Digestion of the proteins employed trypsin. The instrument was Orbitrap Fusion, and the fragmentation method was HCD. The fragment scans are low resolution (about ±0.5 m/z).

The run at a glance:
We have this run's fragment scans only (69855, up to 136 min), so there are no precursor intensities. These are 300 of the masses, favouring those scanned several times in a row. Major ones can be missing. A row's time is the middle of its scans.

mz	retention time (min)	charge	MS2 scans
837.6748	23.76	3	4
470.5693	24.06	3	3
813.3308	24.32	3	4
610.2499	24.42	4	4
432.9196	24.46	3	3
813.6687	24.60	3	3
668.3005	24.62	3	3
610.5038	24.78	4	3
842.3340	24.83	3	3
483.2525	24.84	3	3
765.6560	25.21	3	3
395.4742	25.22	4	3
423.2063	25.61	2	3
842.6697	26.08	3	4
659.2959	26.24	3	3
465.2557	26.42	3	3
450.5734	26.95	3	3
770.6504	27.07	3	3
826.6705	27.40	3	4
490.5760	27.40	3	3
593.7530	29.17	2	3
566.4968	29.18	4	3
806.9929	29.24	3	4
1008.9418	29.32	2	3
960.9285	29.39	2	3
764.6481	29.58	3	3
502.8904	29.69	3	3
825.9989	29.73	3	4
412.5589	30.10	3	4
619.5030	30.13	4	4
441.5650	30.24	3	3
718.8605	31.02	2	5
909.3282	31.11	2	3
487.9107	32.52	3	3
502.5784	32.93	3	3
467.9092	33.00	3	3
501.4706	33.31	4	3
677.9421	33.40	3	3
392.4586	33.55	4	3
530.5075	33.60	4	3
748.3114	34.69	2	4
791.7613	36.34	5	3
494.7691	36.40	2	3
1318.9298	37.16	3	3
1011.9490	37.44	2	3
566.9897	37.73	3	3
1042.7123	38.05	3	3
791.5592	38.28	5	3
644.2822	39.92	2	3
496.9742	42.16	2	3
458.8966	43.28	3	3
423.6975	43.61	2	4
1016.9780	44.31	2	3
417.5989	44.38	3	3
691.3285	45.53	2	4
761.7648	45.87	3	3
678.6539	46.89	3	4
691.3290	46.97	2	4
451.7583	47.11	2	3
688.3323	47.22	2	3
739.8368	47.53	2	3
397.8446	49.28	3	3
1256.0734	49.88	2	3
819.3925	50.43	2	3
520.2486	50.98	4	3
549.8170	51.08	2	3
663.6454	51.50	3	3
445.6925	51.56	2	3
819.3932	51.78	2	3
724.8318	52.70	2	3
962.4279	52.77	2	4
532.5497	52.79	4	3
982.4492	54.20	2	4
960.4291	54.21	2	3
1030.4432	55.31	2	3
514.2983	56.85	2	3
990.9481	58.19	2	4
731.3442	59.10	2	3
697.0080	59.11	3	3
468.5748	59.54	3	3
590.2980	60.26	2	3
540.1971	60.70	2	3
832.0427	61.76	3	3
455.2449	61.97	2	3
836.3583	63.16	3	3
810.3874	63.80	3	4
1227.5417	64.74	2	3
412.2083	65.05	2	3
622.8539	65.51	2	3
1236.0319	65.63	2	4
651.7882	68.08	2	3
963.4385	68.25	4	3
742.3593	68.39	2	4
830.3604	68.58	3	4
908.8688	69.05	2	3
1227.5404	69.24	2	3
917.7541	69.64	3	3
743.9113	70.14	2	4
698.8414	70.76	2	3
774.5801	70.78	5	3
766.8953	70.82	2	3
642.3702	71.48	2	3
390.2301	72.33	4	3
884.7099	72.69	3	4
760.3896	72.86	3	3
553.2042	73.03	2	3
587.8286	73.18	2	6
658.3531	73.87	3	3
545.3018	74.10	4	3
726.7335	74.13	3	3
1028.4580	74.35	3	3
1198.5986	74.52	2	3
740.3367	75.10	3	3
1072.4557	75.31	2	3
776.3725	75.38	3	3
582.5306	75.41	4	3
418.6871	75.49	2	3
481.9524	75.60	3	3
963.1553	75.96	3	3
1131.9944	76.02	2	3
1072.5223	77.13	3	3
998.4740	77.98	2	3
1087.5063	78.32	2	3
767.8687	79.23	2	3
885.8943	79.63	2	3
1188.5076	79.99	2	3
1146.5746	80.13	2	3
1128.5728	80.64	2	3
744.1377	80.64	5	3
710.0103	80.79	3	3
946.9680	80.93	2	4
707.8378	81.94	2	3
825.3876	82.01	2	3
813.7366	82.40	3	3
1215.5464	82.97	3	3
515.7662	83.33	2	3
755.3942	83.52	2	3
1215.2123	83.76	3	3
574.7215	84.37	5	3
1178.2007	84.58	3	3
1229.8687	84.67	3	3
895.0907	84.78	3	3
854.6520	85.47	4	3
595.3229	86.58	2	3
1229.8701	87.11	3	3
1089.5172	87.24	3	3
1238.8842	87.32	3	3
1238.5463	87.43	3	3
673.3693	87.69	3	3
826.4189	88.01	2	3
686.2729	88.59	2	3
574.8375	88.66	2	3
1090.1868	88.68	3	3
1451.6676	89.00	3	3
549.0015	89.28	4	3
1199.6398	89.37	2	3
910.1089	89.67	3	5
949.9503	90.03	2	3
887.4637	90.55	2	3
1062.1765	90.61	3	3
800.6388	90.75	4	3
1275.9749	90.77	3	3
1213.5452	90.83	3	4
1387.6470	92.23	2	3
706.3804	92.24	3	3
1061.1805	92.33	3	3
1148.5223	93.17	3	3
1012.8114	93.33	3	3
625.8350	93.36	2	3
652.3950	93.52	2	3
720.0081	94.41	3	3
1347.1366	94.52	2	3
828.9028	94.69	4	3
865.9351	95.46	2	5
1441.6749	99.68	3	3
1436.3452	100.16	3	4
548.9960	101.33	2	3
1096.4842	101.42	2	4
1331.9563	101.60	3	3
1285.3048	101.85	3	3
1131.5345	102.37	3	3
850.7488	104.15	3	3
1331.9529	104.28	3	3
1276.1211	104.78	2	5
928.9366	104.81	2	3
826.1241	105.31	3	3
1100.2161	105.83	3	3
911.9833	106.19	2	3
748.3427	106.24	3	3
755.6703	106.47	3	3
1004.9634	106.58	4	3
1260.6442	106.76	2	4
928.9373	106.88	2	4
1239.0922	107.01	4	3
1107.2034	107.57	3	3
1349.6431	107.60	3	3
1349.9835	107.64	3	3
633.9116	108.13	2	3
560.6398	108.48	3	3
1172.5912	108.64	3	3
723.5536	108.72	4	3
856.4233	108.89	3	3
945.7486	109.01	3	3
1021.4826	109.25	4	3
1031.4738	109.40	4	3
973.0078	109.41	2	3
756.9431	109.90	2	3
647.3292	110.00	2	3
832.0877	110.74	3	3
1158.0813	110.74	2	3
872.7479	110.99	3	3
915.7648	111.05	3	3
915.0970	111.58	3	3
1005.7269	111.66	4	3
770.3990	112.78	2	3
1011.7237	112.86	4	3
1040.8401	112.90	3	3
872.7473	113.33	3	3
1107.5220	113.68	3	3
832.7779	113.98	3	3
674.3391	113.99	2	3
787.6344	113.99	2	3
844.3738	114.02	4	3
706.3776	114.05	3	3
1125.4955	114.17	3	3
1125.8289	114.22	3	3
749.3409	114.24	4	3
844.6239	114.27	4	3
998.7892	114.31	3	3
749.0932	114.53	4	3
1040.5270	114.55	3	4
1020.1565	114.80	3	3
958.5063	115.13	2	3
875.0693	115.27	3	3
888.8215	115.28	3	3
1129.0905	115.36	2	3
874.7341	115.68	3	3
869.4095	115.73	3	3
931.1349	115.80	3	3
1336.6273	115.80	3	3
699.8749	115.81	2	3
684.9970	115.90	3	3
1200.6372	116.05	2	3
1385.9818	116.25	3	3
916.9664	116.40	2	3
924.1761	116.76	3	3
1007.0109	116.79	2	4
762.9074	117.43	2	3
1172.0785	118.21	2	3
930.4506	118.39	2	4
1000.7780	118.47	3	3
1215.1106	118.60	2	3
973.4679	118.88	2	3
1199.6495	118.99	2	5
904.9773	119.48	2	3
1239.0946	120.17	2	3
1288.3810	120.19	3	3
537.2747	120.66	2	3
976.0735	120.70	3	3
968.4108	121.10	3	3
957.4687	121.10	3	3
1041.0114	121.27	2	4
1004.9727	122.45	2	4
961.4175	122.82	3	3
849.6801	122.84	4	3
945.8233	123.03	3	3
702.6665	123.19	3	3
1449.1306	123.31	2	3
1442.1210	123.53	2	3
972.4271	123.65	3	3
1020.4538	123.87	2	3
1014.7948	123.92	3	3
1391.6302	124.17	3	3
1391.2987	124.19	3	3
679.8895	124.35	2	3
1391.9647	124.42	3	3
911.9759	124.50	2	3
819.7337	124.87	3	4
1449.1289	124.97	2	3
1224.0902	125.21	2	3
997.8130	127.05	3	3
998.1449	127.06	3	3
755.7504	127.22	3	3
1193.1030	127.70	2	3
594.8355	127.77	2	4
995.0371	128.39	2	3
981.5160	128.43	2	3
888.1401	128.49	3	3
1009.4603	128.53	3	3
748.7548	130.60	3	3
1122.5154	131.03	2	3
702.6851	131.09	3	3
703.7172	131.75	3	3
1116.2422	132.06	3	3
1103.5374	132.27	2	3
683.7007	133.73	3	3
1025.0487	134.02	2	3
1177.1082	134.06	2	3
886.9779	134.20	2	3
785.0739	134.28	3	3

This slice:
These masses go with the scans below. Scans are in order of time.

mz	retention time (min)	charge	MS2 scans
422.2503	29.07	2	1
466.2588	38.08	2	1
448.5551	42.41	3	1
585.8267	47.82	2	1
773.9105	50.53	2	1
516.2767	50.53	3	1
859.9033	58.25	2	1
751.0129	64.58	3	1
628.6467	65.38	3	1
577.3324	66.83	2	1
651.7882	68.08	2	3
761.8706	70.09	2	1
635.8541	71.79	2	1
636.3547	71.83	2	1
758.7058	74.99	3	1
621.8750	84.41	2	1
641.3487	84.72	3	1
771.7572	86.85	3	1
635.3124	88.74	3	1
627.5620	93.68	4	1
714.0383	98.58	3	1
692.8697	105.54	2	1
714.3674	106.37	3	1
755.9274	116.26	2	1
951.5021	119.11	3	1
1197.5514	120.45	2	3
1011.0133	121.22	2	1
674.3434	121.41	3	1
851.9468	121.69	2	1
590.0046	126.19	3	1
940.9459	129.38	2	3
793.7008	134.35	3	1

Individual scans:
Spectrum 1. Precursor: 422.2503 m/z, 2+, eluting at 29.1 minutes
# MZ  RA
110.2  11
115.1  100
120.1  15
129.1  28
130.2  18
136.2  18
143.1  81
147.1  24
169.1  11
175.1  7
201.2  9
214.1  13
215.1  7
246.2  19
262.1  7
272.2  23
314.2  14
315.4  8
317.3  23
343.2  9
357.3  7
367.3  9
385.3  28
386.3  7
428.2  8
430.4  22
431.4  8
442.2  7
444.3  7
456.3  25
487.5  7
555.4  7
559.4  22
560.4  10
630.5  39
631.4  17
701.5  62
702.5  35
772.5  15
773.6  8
Peak annotations: y1 (147.1), y2 (246.2), y3 (317.3), y4 (430.4), y5 (559.4), y6 (630.5), y7 (701.5), y8 (772.5), b2 (143.1), b3 (214.1), y1-H2O (129.1), a2 (115.1), y4 isotope (431.4), y5 isotope (560.4), y6 isotope (631.4), y7 isotope (702.5), y8 isotope (773.6)
Best candidate: AAAAEIAVK
Certainty: 99%

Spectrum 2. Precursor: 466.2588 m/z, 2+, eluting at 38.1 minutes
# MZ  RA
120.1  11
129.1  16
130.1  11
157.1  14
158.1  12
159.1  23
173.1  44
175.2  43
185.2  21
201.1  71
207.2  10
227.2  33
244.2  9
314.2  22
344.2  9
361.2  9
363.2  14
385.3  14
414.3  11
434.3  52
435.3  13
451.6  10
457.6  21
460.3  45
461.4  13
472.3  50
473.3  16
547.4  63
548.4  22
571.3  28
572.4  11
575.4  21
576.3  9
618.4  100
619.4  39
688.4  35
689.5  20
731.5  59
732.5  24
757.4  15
Peak annotations: y1 (175.2), y2 (361.2), y3 (460.3), y4 (575.4), y5 (688.4), b2 (244.2), b4 (472.3), b5 (571.3), b6 (757.4), y1-H2O (157.1), y2-NH3 (344.2), b2-NH3 (227.2), precursor-H2O²⁺ (457.6), W immonium (159.1), y3 isotope (461.4), b4 isotope (473.3), b5 isotope (572.4), y4 isotope (576.3), y5 isotope (689.5)
Best candidate: SRLDVWR
Certainty: 99%

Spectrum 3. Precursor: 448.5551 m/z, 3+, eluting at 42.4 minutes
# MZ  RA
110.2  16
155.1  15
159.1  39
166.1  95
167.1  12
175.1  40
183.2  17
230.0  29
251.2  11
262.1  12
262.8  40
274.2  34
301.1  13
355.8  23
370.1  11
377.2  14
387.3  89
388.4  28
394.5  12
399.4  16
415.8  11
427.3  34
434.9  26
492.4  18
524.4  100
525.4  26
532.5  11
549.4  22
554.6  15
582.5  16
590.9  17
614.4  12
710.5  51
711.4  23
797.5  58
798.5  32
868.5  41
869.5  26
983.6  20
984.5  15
Peak annotations: y1 (175.1), y3 (387.3), y4 (524.4), y4²⁺ (262.8), y5 (710.5), y5²⁺ (355.8), y6 (797.5), y6²⁺ (399.4), y7 (868.5), y7²⁺ (434.9), y8 (983.6), y8²⁺ (492.4), y9²⁺ (549.4), y10³⁺ (415.8), y2 or b5²⁺ (274.2), H immonium (110.2), W immonium (159.1), y3 isotope (388.4), y4 isotope (525.4), y5 isotope (711.4), y6 isotope (798.5), y7 isotope (869.5), y8 isotope (984.5)
Best candidate: VM[Oxidation]NDASWHLVR
Certainty: 99%

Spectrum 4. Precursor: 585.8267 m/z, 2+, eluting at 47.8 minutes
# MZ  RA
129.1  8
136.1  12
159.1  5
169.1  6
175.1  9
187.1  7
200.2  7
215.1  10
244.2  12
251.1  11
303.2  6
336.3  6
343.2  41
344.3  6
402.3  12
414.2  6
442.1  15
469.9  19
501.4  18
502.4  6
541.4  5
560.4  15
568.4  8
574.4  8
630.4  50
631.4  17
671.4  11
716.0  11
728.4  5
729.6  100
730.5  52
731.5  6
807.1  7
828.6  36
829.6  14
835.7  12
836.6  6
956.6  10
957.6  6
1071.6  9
Peak annotations: y1 (175.1), y2 (303.2), y3 (402.3), y4 (501.4), y5 (630.4), y6 (729.6), y7 (828.6), y8 (956.6), y9 (1071.6), b2 (215.1), b3 (343.2), b4 (442.1), b5 (541.4), y8-H2O²⁺ (469.9), a2 (187.1), a4 (414.2), y4 isotope (502.4), y5 isotope (631.4), y6 isotope (730.5), y7 isotope (829.6), y8 isotope (957.6)
Best candidate: VDQVVEVVQR
Certainty: 99%

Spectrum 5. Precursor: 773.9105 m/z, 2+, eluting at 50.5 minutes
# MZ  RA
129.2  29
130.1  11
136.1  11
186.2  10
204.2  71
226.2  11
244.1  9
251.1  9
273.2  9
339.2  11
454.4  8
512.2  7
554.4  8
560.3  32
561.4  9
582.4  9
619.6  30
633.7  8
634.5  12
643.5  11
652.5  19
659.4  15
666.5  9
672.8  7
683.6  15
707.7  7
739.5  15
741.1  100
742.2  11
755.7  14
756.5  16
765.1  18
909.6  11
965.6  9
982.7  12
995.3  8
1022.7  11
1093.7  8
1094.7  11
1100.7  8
Peak annotations: y2 (204.2), y3 (339.2), y9 (965.6), y12²⁺ (652.5), b2 (244.1), b5 (582.4), b8 (909.6), b9 (1022.7), b9²⁺ (512.2), b12²⁺ (672.8), y1-H2O (129.2), y2-H2O (186.2), y13-H2O²⁺ (707.7), b2-H2O (226.2), a5 (554.4), y10 or b10 (1093.7), precursor-H2O²⁺ (765.1)
Best candidate: DKPLKDVIIADC[+31.9898]GK
Certainty: 40%
Alternative assignments: anything else, 60%

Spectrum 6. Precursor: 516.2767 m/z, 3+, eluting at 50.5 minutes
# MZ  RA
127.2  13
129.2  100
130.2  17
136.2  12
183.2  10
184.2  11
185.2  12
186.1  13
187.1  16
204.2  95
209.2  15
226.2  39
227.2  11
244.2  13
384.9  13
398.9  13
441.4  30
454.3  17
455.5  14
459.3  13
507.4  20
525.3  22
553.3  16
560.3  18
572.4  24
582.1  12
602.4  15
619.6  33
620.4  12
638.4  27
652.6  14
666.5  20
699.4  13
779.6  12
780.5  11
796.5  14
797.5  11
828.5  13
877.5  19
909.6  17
Peak annotations: y2 (204.2), y5 (525.3), y6 (638.4), y12²⁺ (652.6), b2 (244.2), b4 (454.3), b7 (796.5), b7²⁺ (398.9), b8 (909.6), y1-H2O (129.2), b2-H2O (226.2)
Best candidate: DKPLKDVIIADC[+31.9898]GK
Certainty: 40%
Alternative assignments: anything else, 60%

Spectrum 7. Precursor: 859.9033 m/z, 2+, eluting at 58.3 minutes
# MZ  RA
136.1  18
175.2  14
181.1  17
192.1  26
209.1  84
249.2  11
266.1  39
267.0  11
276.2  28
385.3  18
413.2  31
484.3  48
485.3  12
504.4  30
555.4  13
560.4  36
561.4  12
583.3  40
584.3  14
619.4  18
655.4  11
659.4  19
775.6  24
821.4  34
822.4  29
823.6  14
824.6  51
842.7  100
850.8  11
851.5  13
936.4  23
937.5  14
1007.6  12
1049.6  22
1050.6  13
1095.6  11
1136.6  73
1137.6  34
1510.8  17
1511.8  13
Peak annotations: y1 (175.2), y2 (276.2), y4 (504.4), y5 (619.4), y7 (821.4), y8 (936.4), y9 (1049.6), y10 (1136.6), y14 (1510.8), y15²⁺ (824.6), b2 (209.1), b3 (266.1), b4 (413.2), b5 (484.3), b6 (583.3), b2-NH3 (192.1), b3-NH3 (249.2), a2 (181.1), a4 (385.3), a6 (555.4), precursor-H2O²⁺ (850.8), b5 isotope (485.3), b6 isotope (584.3), y8 isotope (937.5), y9 isotope (1050.6), y10 isotope (1137.6), y14 isotope (1511.8)
Best candidate: AHGFAVSLDSDDVETR
Certainty: 99%

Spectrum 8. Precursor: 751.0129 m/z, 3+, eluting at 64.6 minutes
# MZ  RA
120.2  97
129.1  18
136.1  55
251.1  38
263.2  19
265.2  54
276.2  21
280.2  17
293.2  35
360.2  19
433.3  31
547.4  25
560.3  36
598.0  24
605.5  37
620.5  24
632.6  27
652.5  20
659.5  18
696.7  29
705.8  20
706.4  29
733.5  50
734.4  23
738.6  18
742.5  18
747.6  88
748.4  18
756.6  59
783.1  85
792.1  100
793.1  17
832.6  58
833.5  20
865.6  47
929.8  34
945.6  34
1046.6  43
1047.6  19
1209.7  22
Peak annotations: y2 (280.2), b7²⁺ (433.3), b9²⁺ (547.4), b10²⁺ (598.0), b12²⁺ (705.8), b13²⁺ (756.6), b14²⁺ (792.1), b16²⁺ (929.8), y2-NH3 (263.2), b11-H2O²⁺ (632.6), b13-H2O²⁺ (747.6), b14-H2O²⁺ (783.1), b15²⁺ or b7 (865.6), F immonium (120.2)
Best candidate: KLNQEHDIDTSETAFQNNF
Certainty: 90%

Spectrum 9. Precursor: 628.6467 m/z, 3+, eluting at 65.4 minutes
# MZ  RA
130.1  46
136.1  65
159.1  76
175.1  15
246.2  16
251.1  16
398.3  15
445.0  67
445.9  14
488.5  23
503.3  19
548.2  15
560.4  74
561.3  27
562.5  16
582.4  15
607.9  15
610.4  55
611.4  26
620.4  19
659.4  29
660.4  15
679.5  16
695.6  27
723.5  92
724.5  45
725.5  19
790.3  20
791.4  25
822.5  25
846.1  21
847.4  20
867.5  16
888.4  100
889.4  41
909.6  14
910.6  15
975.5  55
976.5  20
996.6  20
Peak annotations: y1 (175.1), y4 (548.2), y6 (791.4), y7 (888.4), y7²⁺ (445.0), y8 (975.5), y8²⁺ (488.5), b6 (610.4), b7 (723.5), b8 (909.6), b9 (996.6), a6 (582.4), W immonium (159.1), b6 isotope (611.4), b7 isotope (724.5), y7 isotope (889.4), y8 isotope (976.5)
Best candidate: RVGSPLLWSPNEEEDR
Certainty: 90%

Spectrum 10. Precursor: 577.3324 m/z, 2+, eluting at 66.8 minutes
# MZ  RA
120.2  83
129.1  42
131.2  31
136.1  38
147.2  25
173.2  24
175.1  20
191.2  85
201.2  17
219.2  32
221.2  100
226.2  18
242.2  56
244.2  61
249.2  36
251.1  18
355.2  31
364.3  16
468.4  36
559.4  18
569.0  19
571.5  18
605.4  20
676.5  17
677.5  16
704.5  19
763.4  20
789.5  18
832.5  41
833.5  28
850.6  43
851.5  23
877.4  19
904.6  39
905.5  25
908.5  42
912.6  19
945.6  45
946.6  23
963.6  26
Peak annotations: y2 (191.2), y9 (912.6), b2 (242.2), b3 (355.2), b4 (468.4), b5 (605.4), b6 (676.5), b7 (763.4), b8 (850.6), b9 (963.6), y2-H2O (173.2), b8-H2O (832.5), b9-H2O (945.6), b8 isotope (851.5)
Best candidate: LQLIHASSLTA
Certainty: 99%

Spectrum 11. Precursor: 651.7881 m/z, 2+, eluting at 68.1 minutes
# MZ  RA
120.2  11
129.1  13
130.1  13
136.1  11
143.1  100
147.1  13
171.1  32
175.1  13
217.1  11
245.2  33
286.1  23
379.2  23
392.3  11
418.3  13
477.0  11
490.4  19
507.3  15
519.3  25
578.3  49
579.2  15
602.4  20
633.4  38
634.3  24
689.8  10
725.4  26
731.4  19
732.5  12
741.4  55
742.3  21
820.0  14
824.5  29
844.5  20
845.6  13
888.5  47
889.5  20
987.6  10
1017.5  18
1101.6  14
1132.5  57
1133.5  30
Peak annotations: y1 (147.1), y3 (379.2), y4 (507.3), y5 (578.3), y6 (741.4), y7 (888.5), y8 (1017.5), y9 (1132.5), b2 (171.1), b3 (286.1), b6 (725.4), y1-H2O (129.1), y1-NH3 (130.1), a2 (143.1), F immonium (120.2), Y immonium (136.1), y5 isotope (579.2), y6 isotope (742.3), y7 isotope (889.5), y9 isotope (1133.5)
Best candidate: GIDEFYAQCEK
Certainty: 90%

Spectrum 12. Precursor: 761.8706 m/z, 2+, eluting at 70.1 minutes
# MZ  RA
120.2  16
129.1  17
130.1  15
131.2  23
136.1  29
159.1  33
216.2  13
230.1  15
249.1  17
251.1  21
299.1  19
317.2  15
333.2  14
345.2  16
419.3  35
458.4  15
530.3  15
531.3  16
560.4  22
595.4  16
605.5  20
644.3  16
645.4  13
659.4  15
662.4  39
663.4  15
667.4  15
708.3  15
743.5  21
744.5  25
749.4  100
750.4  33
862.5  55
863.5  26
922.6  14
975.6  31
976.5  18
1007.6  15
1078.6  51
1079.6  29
Peak annotations: y4 (419.3), y5 (605.5), y6 (662.4), y7 (749.4), y8 (862.5), y9 (975.6), y10 (1078.6), b3 (216.2), b4 (317.2), y1-H2O (129.1), y2-H2O (230.1), y3-NH3 (345.2), b4-H2O (299.1), b6-H2O (530.3), b6-NH3 (531.3), a2 (131.2), b7-NH3 or y6-H2O (644.3), y6 isotope (663.4), y7 isotope (750.4), y8 isotope (863.5), y9 isotope (976.5), y10 isotope (1079.6)
Best candidate: SAGTQCLISGWGNTK
Certainty: 90%

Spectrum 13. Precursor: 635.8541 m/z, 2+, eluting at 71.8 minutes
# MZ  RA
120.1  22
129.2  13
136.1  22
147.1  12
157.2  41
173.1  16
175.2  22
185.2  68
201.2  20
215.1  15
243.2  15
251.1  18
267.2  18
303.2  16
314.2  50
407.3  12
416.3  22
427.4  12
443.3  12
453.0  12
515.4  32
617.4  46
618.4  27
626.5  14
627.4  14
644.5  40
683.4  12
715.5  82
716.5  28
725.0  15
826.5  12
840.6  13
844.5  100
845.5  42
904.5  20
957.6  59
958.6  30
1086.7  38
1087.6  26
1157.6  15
Peak annotations: y1 (175.2), y2 (303.2), y3 (416.3), y4 (515.4), y5 (644.5), y6 (715.5), y7 (844.5), y8 (957.6), y9 (1086.7), y10 (1157.6), b2 (185.2), b3 (314.2), b4 (427.4), y7-H2O (826.5), a2 (157.2), y6 isotope (716.5), y7 isotope (845.5), y8 isotope (958.6), y9 isotope (1087.6)
Best candidate: LAELEAEVLQR
Certainty: 99%

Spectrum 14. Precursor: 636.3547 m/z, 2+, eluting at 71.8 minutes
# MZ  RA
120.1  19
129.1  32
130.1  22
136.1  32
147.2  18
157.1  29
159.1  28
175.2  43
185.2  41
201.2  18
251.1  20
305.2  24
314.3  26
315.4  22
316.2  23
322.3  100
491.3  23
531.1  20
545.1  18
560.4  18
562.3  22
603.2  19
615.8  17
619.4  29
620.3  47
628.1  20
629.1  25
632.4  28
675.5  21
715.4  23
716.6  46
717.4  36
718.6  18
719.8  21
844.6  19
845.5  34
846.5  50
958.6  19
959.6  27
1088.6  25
Peak annotations: y1 (175.2), y6 (715.4), y7 (844.6), b2 (185.2), b3 (314.3), a2 or y1-H2O (157.1)
Best candidate: LAELEAEVLQR via the M+1 peak
Certainty: 85%
Alternative assignments: anything else, 15%

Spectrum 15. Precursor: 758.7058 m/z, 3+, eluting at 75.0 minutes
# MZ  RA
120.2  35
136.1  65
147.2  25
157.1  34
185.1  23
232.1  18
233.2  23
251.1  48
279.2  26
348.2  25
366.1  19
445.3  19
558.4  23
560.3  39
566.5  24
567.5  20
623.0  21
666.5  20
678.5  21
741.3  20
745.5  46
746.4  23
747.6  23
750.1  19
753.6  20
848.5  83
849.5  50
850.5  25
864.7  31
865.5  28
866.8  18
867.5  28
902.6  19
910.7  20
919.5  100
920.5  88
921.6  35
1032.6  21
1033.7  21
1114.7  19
Peak annotations: y1 (147.2), y4 (445.3), y5 (560.3), y7 (745.5), y8 (848.5), y9 (919.5), y10 (1032.6), b2 (185.1), b7 (666.5), b9 (864.7), b11 (1114.7), b13²⁺ (678.5), a2 (157.1), F immonium (120.2), y7 isotope (746.4), y8 isotope (849.5)
Best candidate: ALSAVHSPTFCQLACGQDGQLK
Certainty: 90%

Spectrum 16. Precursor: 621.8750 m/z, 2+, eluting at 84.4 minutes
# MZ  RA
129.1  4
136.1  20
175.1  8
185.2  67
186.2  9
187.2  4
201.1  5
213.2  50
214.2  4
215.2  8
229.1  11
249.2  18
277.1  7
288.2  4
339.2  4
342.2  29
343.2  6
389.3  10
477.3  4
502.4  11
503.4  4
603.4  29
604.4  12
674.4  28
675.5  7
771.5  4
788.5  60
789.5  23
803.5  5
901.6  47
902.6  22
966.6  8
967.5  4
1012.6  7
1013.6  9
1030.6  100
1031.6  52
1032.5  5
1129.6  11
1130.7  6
Peak annotations: y1 (175.1), y2 (288.2), y3 (389.3), y4 (502.4), y5 (603.4), y6 (674.4), y7 (788.5), y8 (901.6), y9 (1030.6), y10 (1129.6), b2 (213.2), b3 (342.2), y7-NH3 (771.5), y9-H2O (1012.6), y9-NH3 (1013.6), a2 (185.2), y4 isotope (503.4), y5 isotope (604.4), y6 isotope (675.5), y7 isotope (789.5), y8 isotope (902.6), y9 isotope (1031.6), y10 isotope (1130.7)
Best candidate: IVELNATLTLR
Certainty: 99%

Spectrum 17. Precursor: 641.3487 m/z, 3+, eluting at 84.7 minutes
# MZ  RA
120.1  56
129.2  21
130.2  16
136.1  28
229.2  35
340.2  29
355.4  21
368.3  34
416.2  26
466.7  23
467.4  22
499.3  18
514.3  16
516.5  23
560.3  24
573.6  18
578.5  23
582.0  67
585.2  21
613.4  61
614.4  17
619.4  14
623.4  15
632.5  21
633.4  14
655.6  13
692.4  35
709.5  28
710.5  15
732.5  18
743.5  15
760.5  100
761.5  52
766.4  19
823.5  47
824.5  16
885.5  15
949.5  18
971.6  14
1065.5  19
Peak annotations: y3 (368.3), y4 (499.3), y6 (709.5), y6²⁺ (355.4), y7 (766.4), y8 (823.5), y11 (1065.5), y12²⁺ (582.0), y13²⁺ (655.6), b5 (514.3), b6 (613.4), b7 (760.5), b10 (971.6), y6-NH3 (692.4), b7-NH3 (743.5), a7 (732.5), F immonium (120.1), b6 isotope (614.4), y6 isotope (710.5), b7 isotope (761.5), y8 isotope (824.5)
Best candidate: KLNSAVFPGGQGGPLMHVI
Certainty: 99%

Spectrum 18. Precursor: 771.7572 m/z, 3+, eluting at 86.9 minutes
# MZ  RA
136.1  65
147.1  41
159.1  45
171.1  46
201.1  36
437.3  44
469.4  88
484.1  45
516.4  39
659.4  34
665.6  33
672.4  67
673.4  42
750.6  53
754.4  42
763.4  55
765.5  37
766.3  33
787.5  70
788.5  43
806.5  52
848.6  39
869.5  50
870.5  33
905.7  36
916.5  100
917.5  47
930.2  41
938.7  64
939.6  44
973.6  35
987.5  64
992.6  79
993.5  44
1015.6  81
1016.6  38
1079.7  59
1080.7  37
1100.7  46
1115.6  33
Peak annotations: y4 (516.4), y7 (787.5), y8 (916.5), y9 (1015.6), b2 (201.1), b9 (987.5), y6 or b6 (672.4), b10 or y20²⁺ (1100.7), y7 isotope (788.5), y8 isotope (917.5), y9 isotope (1016.6)
Best candidate: LSTIEKADEIVVVEDGVIVER
Certainty: 90%

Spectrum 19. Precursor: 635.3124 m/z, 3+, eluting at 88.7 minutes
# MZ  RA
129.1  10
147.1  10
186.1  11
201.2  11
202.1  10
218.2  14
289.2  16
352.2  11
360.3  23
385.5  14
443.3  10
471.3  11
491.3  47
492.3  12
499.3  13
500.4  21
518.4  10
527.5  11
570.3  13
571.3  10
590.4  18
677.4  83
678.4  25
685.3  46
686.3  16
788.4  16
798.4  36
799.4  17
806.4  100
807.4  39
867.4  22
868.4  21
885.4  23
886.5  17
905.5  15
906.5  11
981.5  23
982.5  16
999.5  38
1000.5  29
Peak annotations: y1 (147.1), y2 (218.2), y3 (289.2), y4 (360.3), y5 (491.3), y6 (590.4), y7 (677.4), y8 (806.4), y9 (905.5), b3 (352.2), b4 (499.3), b5 (570.3), b6 (685.3), b7 (798.4), b8 (885.4), b8²⁺ (443.3), b9 (999.5), b9²⁺ (500.4), y1-H2O (129.1), y2-NH3 (201.2), y8-H2O (788.4), b8-H2O (867.4), b9-H2O (981.5), a4 (471.3), y5 isotope (492.3), y7 isotope (678.4), b6 isotope (686.3), b7 isotope (799.4), y8 isotope (807.4), b8 isotope (886.5), b9-H2O isotope (982.5), b9 isotope (1000.5)
Best candidate: VDHFADLSNVESVMAAAK
Certainty: 99%

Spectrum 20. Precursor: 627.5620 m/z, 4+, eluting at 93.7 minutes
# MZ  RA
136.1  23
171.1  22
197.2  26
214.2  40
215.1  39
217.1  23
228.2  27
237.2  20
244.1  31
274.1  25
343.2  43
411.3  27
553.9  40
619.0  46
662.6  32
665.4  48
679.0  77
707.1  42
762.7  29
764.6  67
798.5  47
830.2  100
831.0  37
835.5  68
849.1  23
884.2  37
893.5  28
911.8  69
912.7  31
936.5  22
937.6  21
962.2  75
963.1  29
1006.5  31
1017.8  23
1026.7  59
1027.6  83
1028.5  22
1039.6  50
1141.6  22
Peak annotations: y8 (893.5), y9 (1006.5), y13²⁺ (707.1), y14²⁺ (764.6), y15²⁺ (830.2), y15³⁺ (553.9), y16²⁺ (911.8), y17²⁺ (962.2), y18²⁺ (1026.7), b2 (214.2), b3 (343.2), b2-NH3 (197.2), Y immonium (136.1)
Best candidate: VNEIETYMDGVHLICTTAKVDR
Certainty: 90%

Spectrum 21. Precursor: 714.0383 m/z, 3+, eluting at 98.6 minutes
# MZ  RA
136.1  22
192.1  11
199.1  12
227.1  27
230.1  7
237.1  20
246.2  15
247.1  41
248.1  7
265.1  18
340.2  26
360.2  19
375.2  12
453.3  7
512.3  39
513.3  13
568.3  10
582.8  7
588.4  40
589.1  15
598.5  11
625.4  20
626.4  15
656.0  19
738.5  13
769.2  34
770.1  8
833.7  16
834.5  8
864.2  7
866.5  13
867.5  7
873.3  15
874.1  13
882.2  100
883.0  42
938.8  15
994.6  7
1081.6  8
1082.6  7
Peak annotations: y2 (246.2), y3 (375.2), y4 (512.3), y5 (625.4), y6 (738.5), y7 (866.5), y8 (994.6), y9 (1081.6), y10²⁺ (598.5), y11²⁺ (656.0), y13²⁺ (769.2), y14²⁺ (833.7), y15²⁺ (882.2), y15³⁺ (588.4), y16²⁺ (938.8), b2 (265.1), b2-H2O (247.1), b3-H2O (360.2), a2 (237.1), Y immonium (136.1), y4 isotope (513.3), y7 isotope (867.5), y9 isotope (1082.6)
Best candidate: YTLPELLDNSQQLIHEAR
Certainty: 99%

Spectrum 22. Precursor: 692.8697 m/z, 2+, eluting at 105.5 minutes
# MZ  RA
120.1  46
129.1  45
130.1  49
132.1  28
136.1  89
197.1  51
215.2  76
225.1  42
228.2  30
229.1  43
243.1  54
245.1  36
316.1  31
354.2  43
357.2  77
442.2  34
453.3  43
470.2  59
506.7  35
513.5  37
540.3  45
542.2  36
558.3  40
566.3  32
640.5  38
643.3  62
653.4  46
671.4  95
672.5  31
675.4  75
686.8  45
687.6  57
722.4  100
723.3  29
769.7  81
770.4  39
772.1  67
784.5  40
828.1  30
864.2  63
Peak annotations: y1 (132.1), y2 (245.1), b2 (243.1), b5 (558.3), b6 (671.4), b7 (784.5), y2-NH3 (228.2), b2-H2O (225.1), b3-H2O (354.2), b5-H2O (540.3), a2 (215.2), b6 isotope (672.5)
Best candidate: EIEEGLINNQIL
Certainty: 99%

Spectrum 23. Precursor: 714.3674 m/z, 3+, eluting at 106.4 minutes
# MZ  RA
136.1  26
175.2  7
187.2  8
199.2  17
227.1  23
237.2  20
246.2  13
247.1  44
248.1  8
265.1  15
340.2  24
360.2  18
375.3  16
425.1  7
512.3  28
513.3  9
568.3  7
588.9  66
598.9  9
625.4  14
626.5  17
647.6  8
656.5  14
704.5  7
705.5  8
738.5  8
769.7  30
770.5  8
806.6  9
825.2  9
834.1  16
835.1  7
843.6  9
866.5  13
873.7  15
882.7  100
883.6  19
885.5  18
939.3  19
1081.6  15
Against scan 21, the neutral mass is about 0.99 Da heavier. Shared peaks include that scan's y7, y9, y10²⁺, y11²⁺, y13²⁺, y14²⁺, y15²⁺ and y15³⁺.
Peak annotations: y1 (175.2), y2 (246.2), y3 (375.3), y4 (512.3), y5 (625.4), y6 (738.5), y7 (866.5), y9 (1081.6), y10²⁺ (598.9), y11²⁺ (656.5), y13²⁺ (769.7), y14²⁺ (834.1), y15²⁺ (882.7), y15³⁺ (588.9), y16²⁺ (939.3), y16³⁺ (626.5), b2 (265.1), y14-H2O²⁺ (825.2), y15-H2O²⁺ (873.7), b2-H2O (247.1), b3-H2O (360.2), b14-H2O²⁺ (806.6), a2 (237.2), Y immonium (136.1), y4 isotope (513.3)
Best candidate: YTLPELLDN[Deamidated]SQQLIHEAR
Certainty: 95%

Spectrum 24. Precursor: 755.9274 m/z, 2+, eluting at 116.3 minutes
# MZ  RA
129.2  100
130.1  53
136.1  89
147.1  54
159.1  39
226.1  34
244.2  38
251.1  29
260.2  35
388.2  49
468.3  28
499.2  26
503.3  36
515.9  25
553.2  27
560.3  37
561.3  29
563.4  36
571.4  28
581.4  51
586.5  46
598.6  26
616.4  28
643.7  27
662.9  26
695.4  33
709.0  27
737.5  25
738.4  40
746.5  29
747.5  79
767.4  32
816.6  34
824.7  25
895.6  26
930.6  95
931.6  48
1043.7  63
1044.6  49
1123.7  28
Peak annotations: y1 (147.1), y2 (260.2), y4 (388.2), y5 (503.3), y6 (616.4), y8 (816.6), y9 (930.6), y10 (1043.7), y11²⁺ (586.5), b4 (468.3), b5 (581.4), b6 (695.4), b8 (895.6), b10 (1123.7), y1-H2O (129.2), b5-H2O (563.4), y9 isotope (931.6), y10 isotope (1044.6)
Best candidate: [Gln->pyro-Glu]-QLDKLNSLLDGALK
Certainty: 99%

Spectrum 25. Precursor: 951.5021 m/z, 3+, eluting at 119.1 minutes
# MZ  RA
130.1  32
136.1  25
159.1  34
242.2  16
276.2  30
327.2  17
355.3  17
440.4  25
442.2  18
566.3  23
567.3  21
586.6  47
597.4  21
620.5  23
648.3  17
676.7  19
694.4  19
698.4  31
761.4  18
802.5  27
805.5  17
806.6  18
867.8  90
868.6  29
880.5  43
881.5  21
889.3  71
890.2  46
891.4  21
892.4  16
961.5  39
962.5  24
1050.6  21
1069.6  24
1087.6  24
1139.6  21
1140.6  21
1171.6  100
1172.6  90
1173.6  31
Peak annotations: y2 (276.2), y5 (648.3), y6 (761.4), y8 (961.5), y10 (1171.6), y10²⁺ (586.6), b4 (355.3), b6 (597.4), b7 (698.4), b12 (1139.6), b14²⁺ (676.7), a5 (440.4), y8 isotope (962.5), y10 isotope (1172.6)
Best candidate: LLAGLETPTAGDVLAGTTPLAEIQEDTR
Certainty: 90%

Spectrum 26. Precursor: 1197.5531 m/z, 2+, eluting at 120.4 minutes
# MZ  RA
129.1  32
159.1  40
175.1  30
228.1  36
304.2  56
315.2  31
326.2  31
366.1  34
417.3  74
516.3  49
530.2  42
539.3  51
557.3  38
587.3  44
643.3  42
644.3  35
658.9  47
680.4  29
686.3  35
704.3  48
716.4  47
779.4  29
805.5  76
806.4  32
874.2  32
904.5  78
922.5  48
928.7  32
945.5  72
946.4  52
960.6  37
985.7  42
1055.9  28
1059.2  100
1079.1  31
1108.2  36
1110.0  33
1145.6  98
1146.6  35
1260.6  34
Peak annotations: y1 (175.1), y2 (304.2), y3 (417.3), y4 (516.3), y5 (587.3), y6 (716.4), y8 (945.5), y10 (1145.6), y11 (1260.6), b5 (557.3), b6 (704.3), b8 (922.5), b5-H2O (539.3), b6-H2O (686.3), a7 (779.4), W immonium (159.1), y8 isotope (946.4), y10 isotope (1146.6)
Best candidate: ELAGWM[+15.9949]CDVLDSINDEAVIER
Certainty: 90%

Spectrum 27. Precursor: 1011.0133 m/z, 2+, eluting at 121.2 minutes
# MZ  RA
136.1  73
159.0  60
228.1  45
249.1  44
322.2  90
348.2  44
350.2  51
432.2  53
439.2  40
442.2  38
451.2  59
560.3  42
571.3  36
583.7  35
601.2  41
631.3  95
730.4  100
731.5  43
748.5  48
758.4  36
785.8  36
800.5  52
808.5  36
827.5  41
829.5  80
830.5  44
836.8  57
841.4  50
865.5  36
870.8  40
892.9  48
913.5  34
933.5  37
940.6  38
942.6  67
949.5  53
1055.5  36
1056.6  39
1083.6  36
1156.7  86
Peak annotations: y6 (631.3), y7 (730.4), y8 (829.5), y9 (942.6), y10 (1055.5), y11 (1156.7), b2 (350.2), b3 (451.2), b7 (865.5), a2 (322.2), Y immonium (136.1), y7 isotope (731.5), y8 isotope (830.5)
Best candidate: WYTPDAMTLLVVGNVDAR
Certainty: 90%

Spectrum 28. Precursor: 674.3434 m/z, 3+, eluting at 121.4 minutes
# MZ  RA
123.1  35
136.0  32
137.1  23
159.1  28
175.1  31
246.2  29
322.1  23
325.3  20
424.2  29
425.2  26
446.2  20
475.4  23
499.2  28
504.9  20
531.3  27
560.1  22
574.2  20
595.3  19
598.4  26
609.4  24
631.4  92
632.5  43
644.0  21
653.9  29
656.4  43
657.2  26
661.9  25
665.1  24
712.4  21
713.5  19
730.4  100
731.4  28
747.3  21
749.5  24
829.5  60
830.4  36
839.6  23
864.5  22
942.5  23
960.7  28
Same neutral mass as scan 27, in a different charge state and at about the same time. The peaks in common include scan 27's y6, y7, y8 and y9.
Peak annotations: y1 (175.1), y2 (246.2), y5 (574.2), y6 (631.4), y7 (730.4), y8 (829.5), y9 (942.5), y7-H2O (712.4), a2 (322.1), b9-H2O²⁺ or b4-NH3 (531.3), Y immonium (136.0), W immonium (159.1), y6 isotope (632.5), y7 isotope (731.4), y8 isotope (830.4)
Best candidate: WYTPDAMTLLVVGNVDAR
Certainty: 90%

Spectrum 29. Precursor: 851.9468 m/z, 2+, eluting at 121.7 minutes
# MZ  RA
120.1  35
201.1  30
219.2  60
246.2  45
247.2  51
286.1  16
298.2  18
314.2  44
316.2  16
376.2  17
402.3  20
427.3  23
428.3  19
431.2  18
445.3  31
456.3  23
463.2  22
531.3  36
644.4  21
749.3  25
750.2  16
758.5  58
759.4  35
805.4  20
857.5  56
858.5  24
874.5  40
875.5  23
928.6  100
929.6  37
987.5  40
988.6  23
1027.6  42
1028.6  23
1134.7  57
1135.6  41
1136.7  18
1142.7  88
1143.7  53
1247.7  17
Peak annotations: y4 (402.3), y8 (874.5), y9 (987.5), y10 (1134.7), y11 (1247.7), b5 (456.3), F immonium (120.1), y8 isotope (875.5), y9 isotope (988.6), y10 isotope (1135.6)
Best candidate: AAPCIIFIDEIDAVGR
Certainty: 90%

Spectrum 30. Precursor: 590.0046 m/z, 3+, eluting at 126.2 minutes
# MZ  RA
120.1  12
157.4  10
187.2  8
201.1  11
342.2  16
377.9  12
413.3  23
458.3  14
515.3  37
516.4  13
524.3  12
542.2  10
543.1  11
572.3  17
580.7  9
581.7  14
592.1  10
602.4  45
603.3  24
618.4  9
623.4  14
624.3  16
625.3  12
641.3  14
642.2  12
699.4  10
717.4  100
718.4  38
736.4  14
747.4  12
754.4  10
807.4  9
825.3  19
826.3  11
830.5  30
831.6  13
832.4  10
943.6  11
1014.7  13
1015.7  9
Peak annotations: y4 (458.3), y5 (515.3), y6 (602.4), y7 (717.4), y8 (830.5), y9 (943.6), y10 (1014.7), b2 (201.1), b5 (542.2), b6 (641.3), b7 (754.4), b7²⁺ (377.9), b8²⁺ (413.3), y7-H2O (699.4), b5-H2O (524.3), b6-H2O (623.4), b6-NH3 (624.3), b7-H2O (736.4), b8-H2O (807.4), b12-H2O²⁺ (618.4), y5 isotope (516.4), y6 isotope (603.3), y7 isotope (718.4), y8 isotope (831.6), y10 isotope (1015.7)
Best candidate: EAVNQVIALLDSGALRV
Certainty: 99%

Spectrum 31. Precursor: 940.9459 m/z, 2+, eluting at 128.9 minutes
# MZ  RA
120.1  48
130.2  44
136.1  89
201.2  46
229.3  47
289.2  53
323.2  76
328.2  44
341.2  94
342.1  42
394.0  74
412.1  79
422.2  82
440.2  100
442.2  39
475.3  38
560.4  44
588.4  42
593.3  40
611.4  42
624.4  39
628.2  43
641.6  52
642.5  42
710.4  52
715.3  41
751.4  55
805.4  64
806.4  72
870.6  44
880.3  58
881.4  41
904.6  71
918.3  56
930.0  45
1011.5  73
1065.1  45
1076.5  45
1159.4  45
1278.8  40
Peak annotations: y2 (289.2), y4 (475.3), y5 (588.4), y6 (751.4), y7 (880.3), y8 (1011.5), y10²⁺ (611.4), y11 (1278.8), b3 (341.2), b4 (440.2), b3-H2O (323.2), b4-H2O (422.2), Y immonium (136.1), y7 isotope (881.4)
Best candidate: [Gln->pyro-Glu]-QQTVYGPLMEYIADNR
Certainty: 99%

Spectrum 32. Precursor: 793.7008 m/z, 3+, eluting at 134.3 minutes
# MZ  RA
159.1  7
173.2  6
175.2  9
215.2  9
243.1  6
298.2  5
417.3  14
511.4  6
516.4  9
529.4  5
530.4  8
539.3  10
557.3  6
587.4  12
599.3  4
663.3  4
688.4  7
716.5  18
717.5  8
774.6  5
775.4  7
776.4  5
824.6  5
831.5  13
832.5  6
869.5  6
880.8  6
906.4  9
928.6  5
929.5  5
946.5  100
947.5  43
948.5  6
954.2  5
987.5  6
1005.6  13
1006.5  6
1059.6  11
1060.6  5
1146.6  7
Compared with scan 26, this peptide measures about 15.01 Da lighter. Recurring here: scan 26's b5, y1, y3, y4, y5 and y6.
Peak annotations: y1 (175.2), y3 (417.3), y4 (516.4), y5 (587.4), y6 (716.5), y7 (831.5), y8 (946.5), y9 (1059.6), y9²⁺ (530.4), y10 (1146.6), b2 (243.1), b5 (557.3), b6 (688.4), b8 (906.4), b9 (1005.6), y8-H2O (928.6), y8-NH3 (929.5), b5-H2O (539.3), b9-H2O (987.5), a2 (215.2), a5 (529.4), W immonium (159.1), y8 isotope (947.5), b9 isotope (1006.5), y9 isotope (1060.6)
Best candidate: ELAGWMCDVLDSIN[+0.9840]DEAVIER
Certainty: 90%

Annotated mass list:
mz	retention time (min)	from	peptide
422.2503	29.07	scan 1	AAAAEIAVK
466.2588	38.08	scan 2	SRLDVWR
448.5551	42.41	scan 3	VM[Oxidation]NDASWHLVR
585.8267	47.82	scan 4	VDQVVEVVQR
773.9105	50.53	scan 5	DKPLKDVIIADC[+31.9898]GK (only a guess)
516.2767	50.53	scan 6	DKPLKDVIIADC[+31.9898]GK (only a guess)
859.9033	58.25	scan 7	AHGFAVSLDSDDVETR
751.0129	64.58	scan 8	KLNQEHDIDTSETAFQNNF
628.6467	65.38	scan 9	RVGSPLLWSPNEEEDR
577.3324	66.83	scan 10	LQLIHASSLTA
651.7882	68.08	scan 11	GIDEFYAQCEK
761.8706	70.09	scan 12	SAGTQCLISGWGNTK
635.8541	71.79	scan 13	LAELEAEVLQR
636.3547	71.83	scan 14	LAELEAEVLQR via the M+1 peak
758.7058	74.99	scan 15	ALSAVHSPTFCQLACGQDGQLK
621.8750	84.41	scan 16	IVELNATLTLR
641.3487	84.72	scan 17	KLNSAVFPGGQGGPLMHVI
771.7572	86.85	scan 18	LSTIEKADEIVVVEDGVIVER
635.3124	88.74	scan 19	VDHFADLSNVESVMAAAK
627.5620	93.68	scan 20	VNEIETYMDGVHLICTTAKVDR
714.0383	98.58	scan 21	YTLPELLDNSQQLIHEAR
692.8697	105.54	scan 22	EIEEGLINNQIL
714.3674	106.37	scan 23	YTLPELLDN[Deamidated]SQQLIHEAR
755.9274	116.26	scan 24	[Gln->pyro-Glu]-QLDKLNSLLDGALK
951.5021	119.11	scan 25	LLAGLETPTAGDVLAGTTPLAEIQEDTR
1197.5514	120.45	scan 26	ELAGWM[+15.9949]CDVLDSINDEAVIER
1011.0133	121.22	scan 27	WYTPDAMTLLVVGNVDAR
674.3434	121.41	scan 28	WYTPDAMTLLVVGNVDAR
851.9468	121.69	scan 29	AAPCIIFIDEIDAVGR
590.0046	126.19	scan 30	EAVNQVIALLDSGALRV
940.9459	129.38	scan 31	[Gln->pyro-Glu]-QQTVYGPLMEYIADNR
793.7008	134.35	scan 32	ELAGWMCDVLDSIN[+0.9840]DEAVIER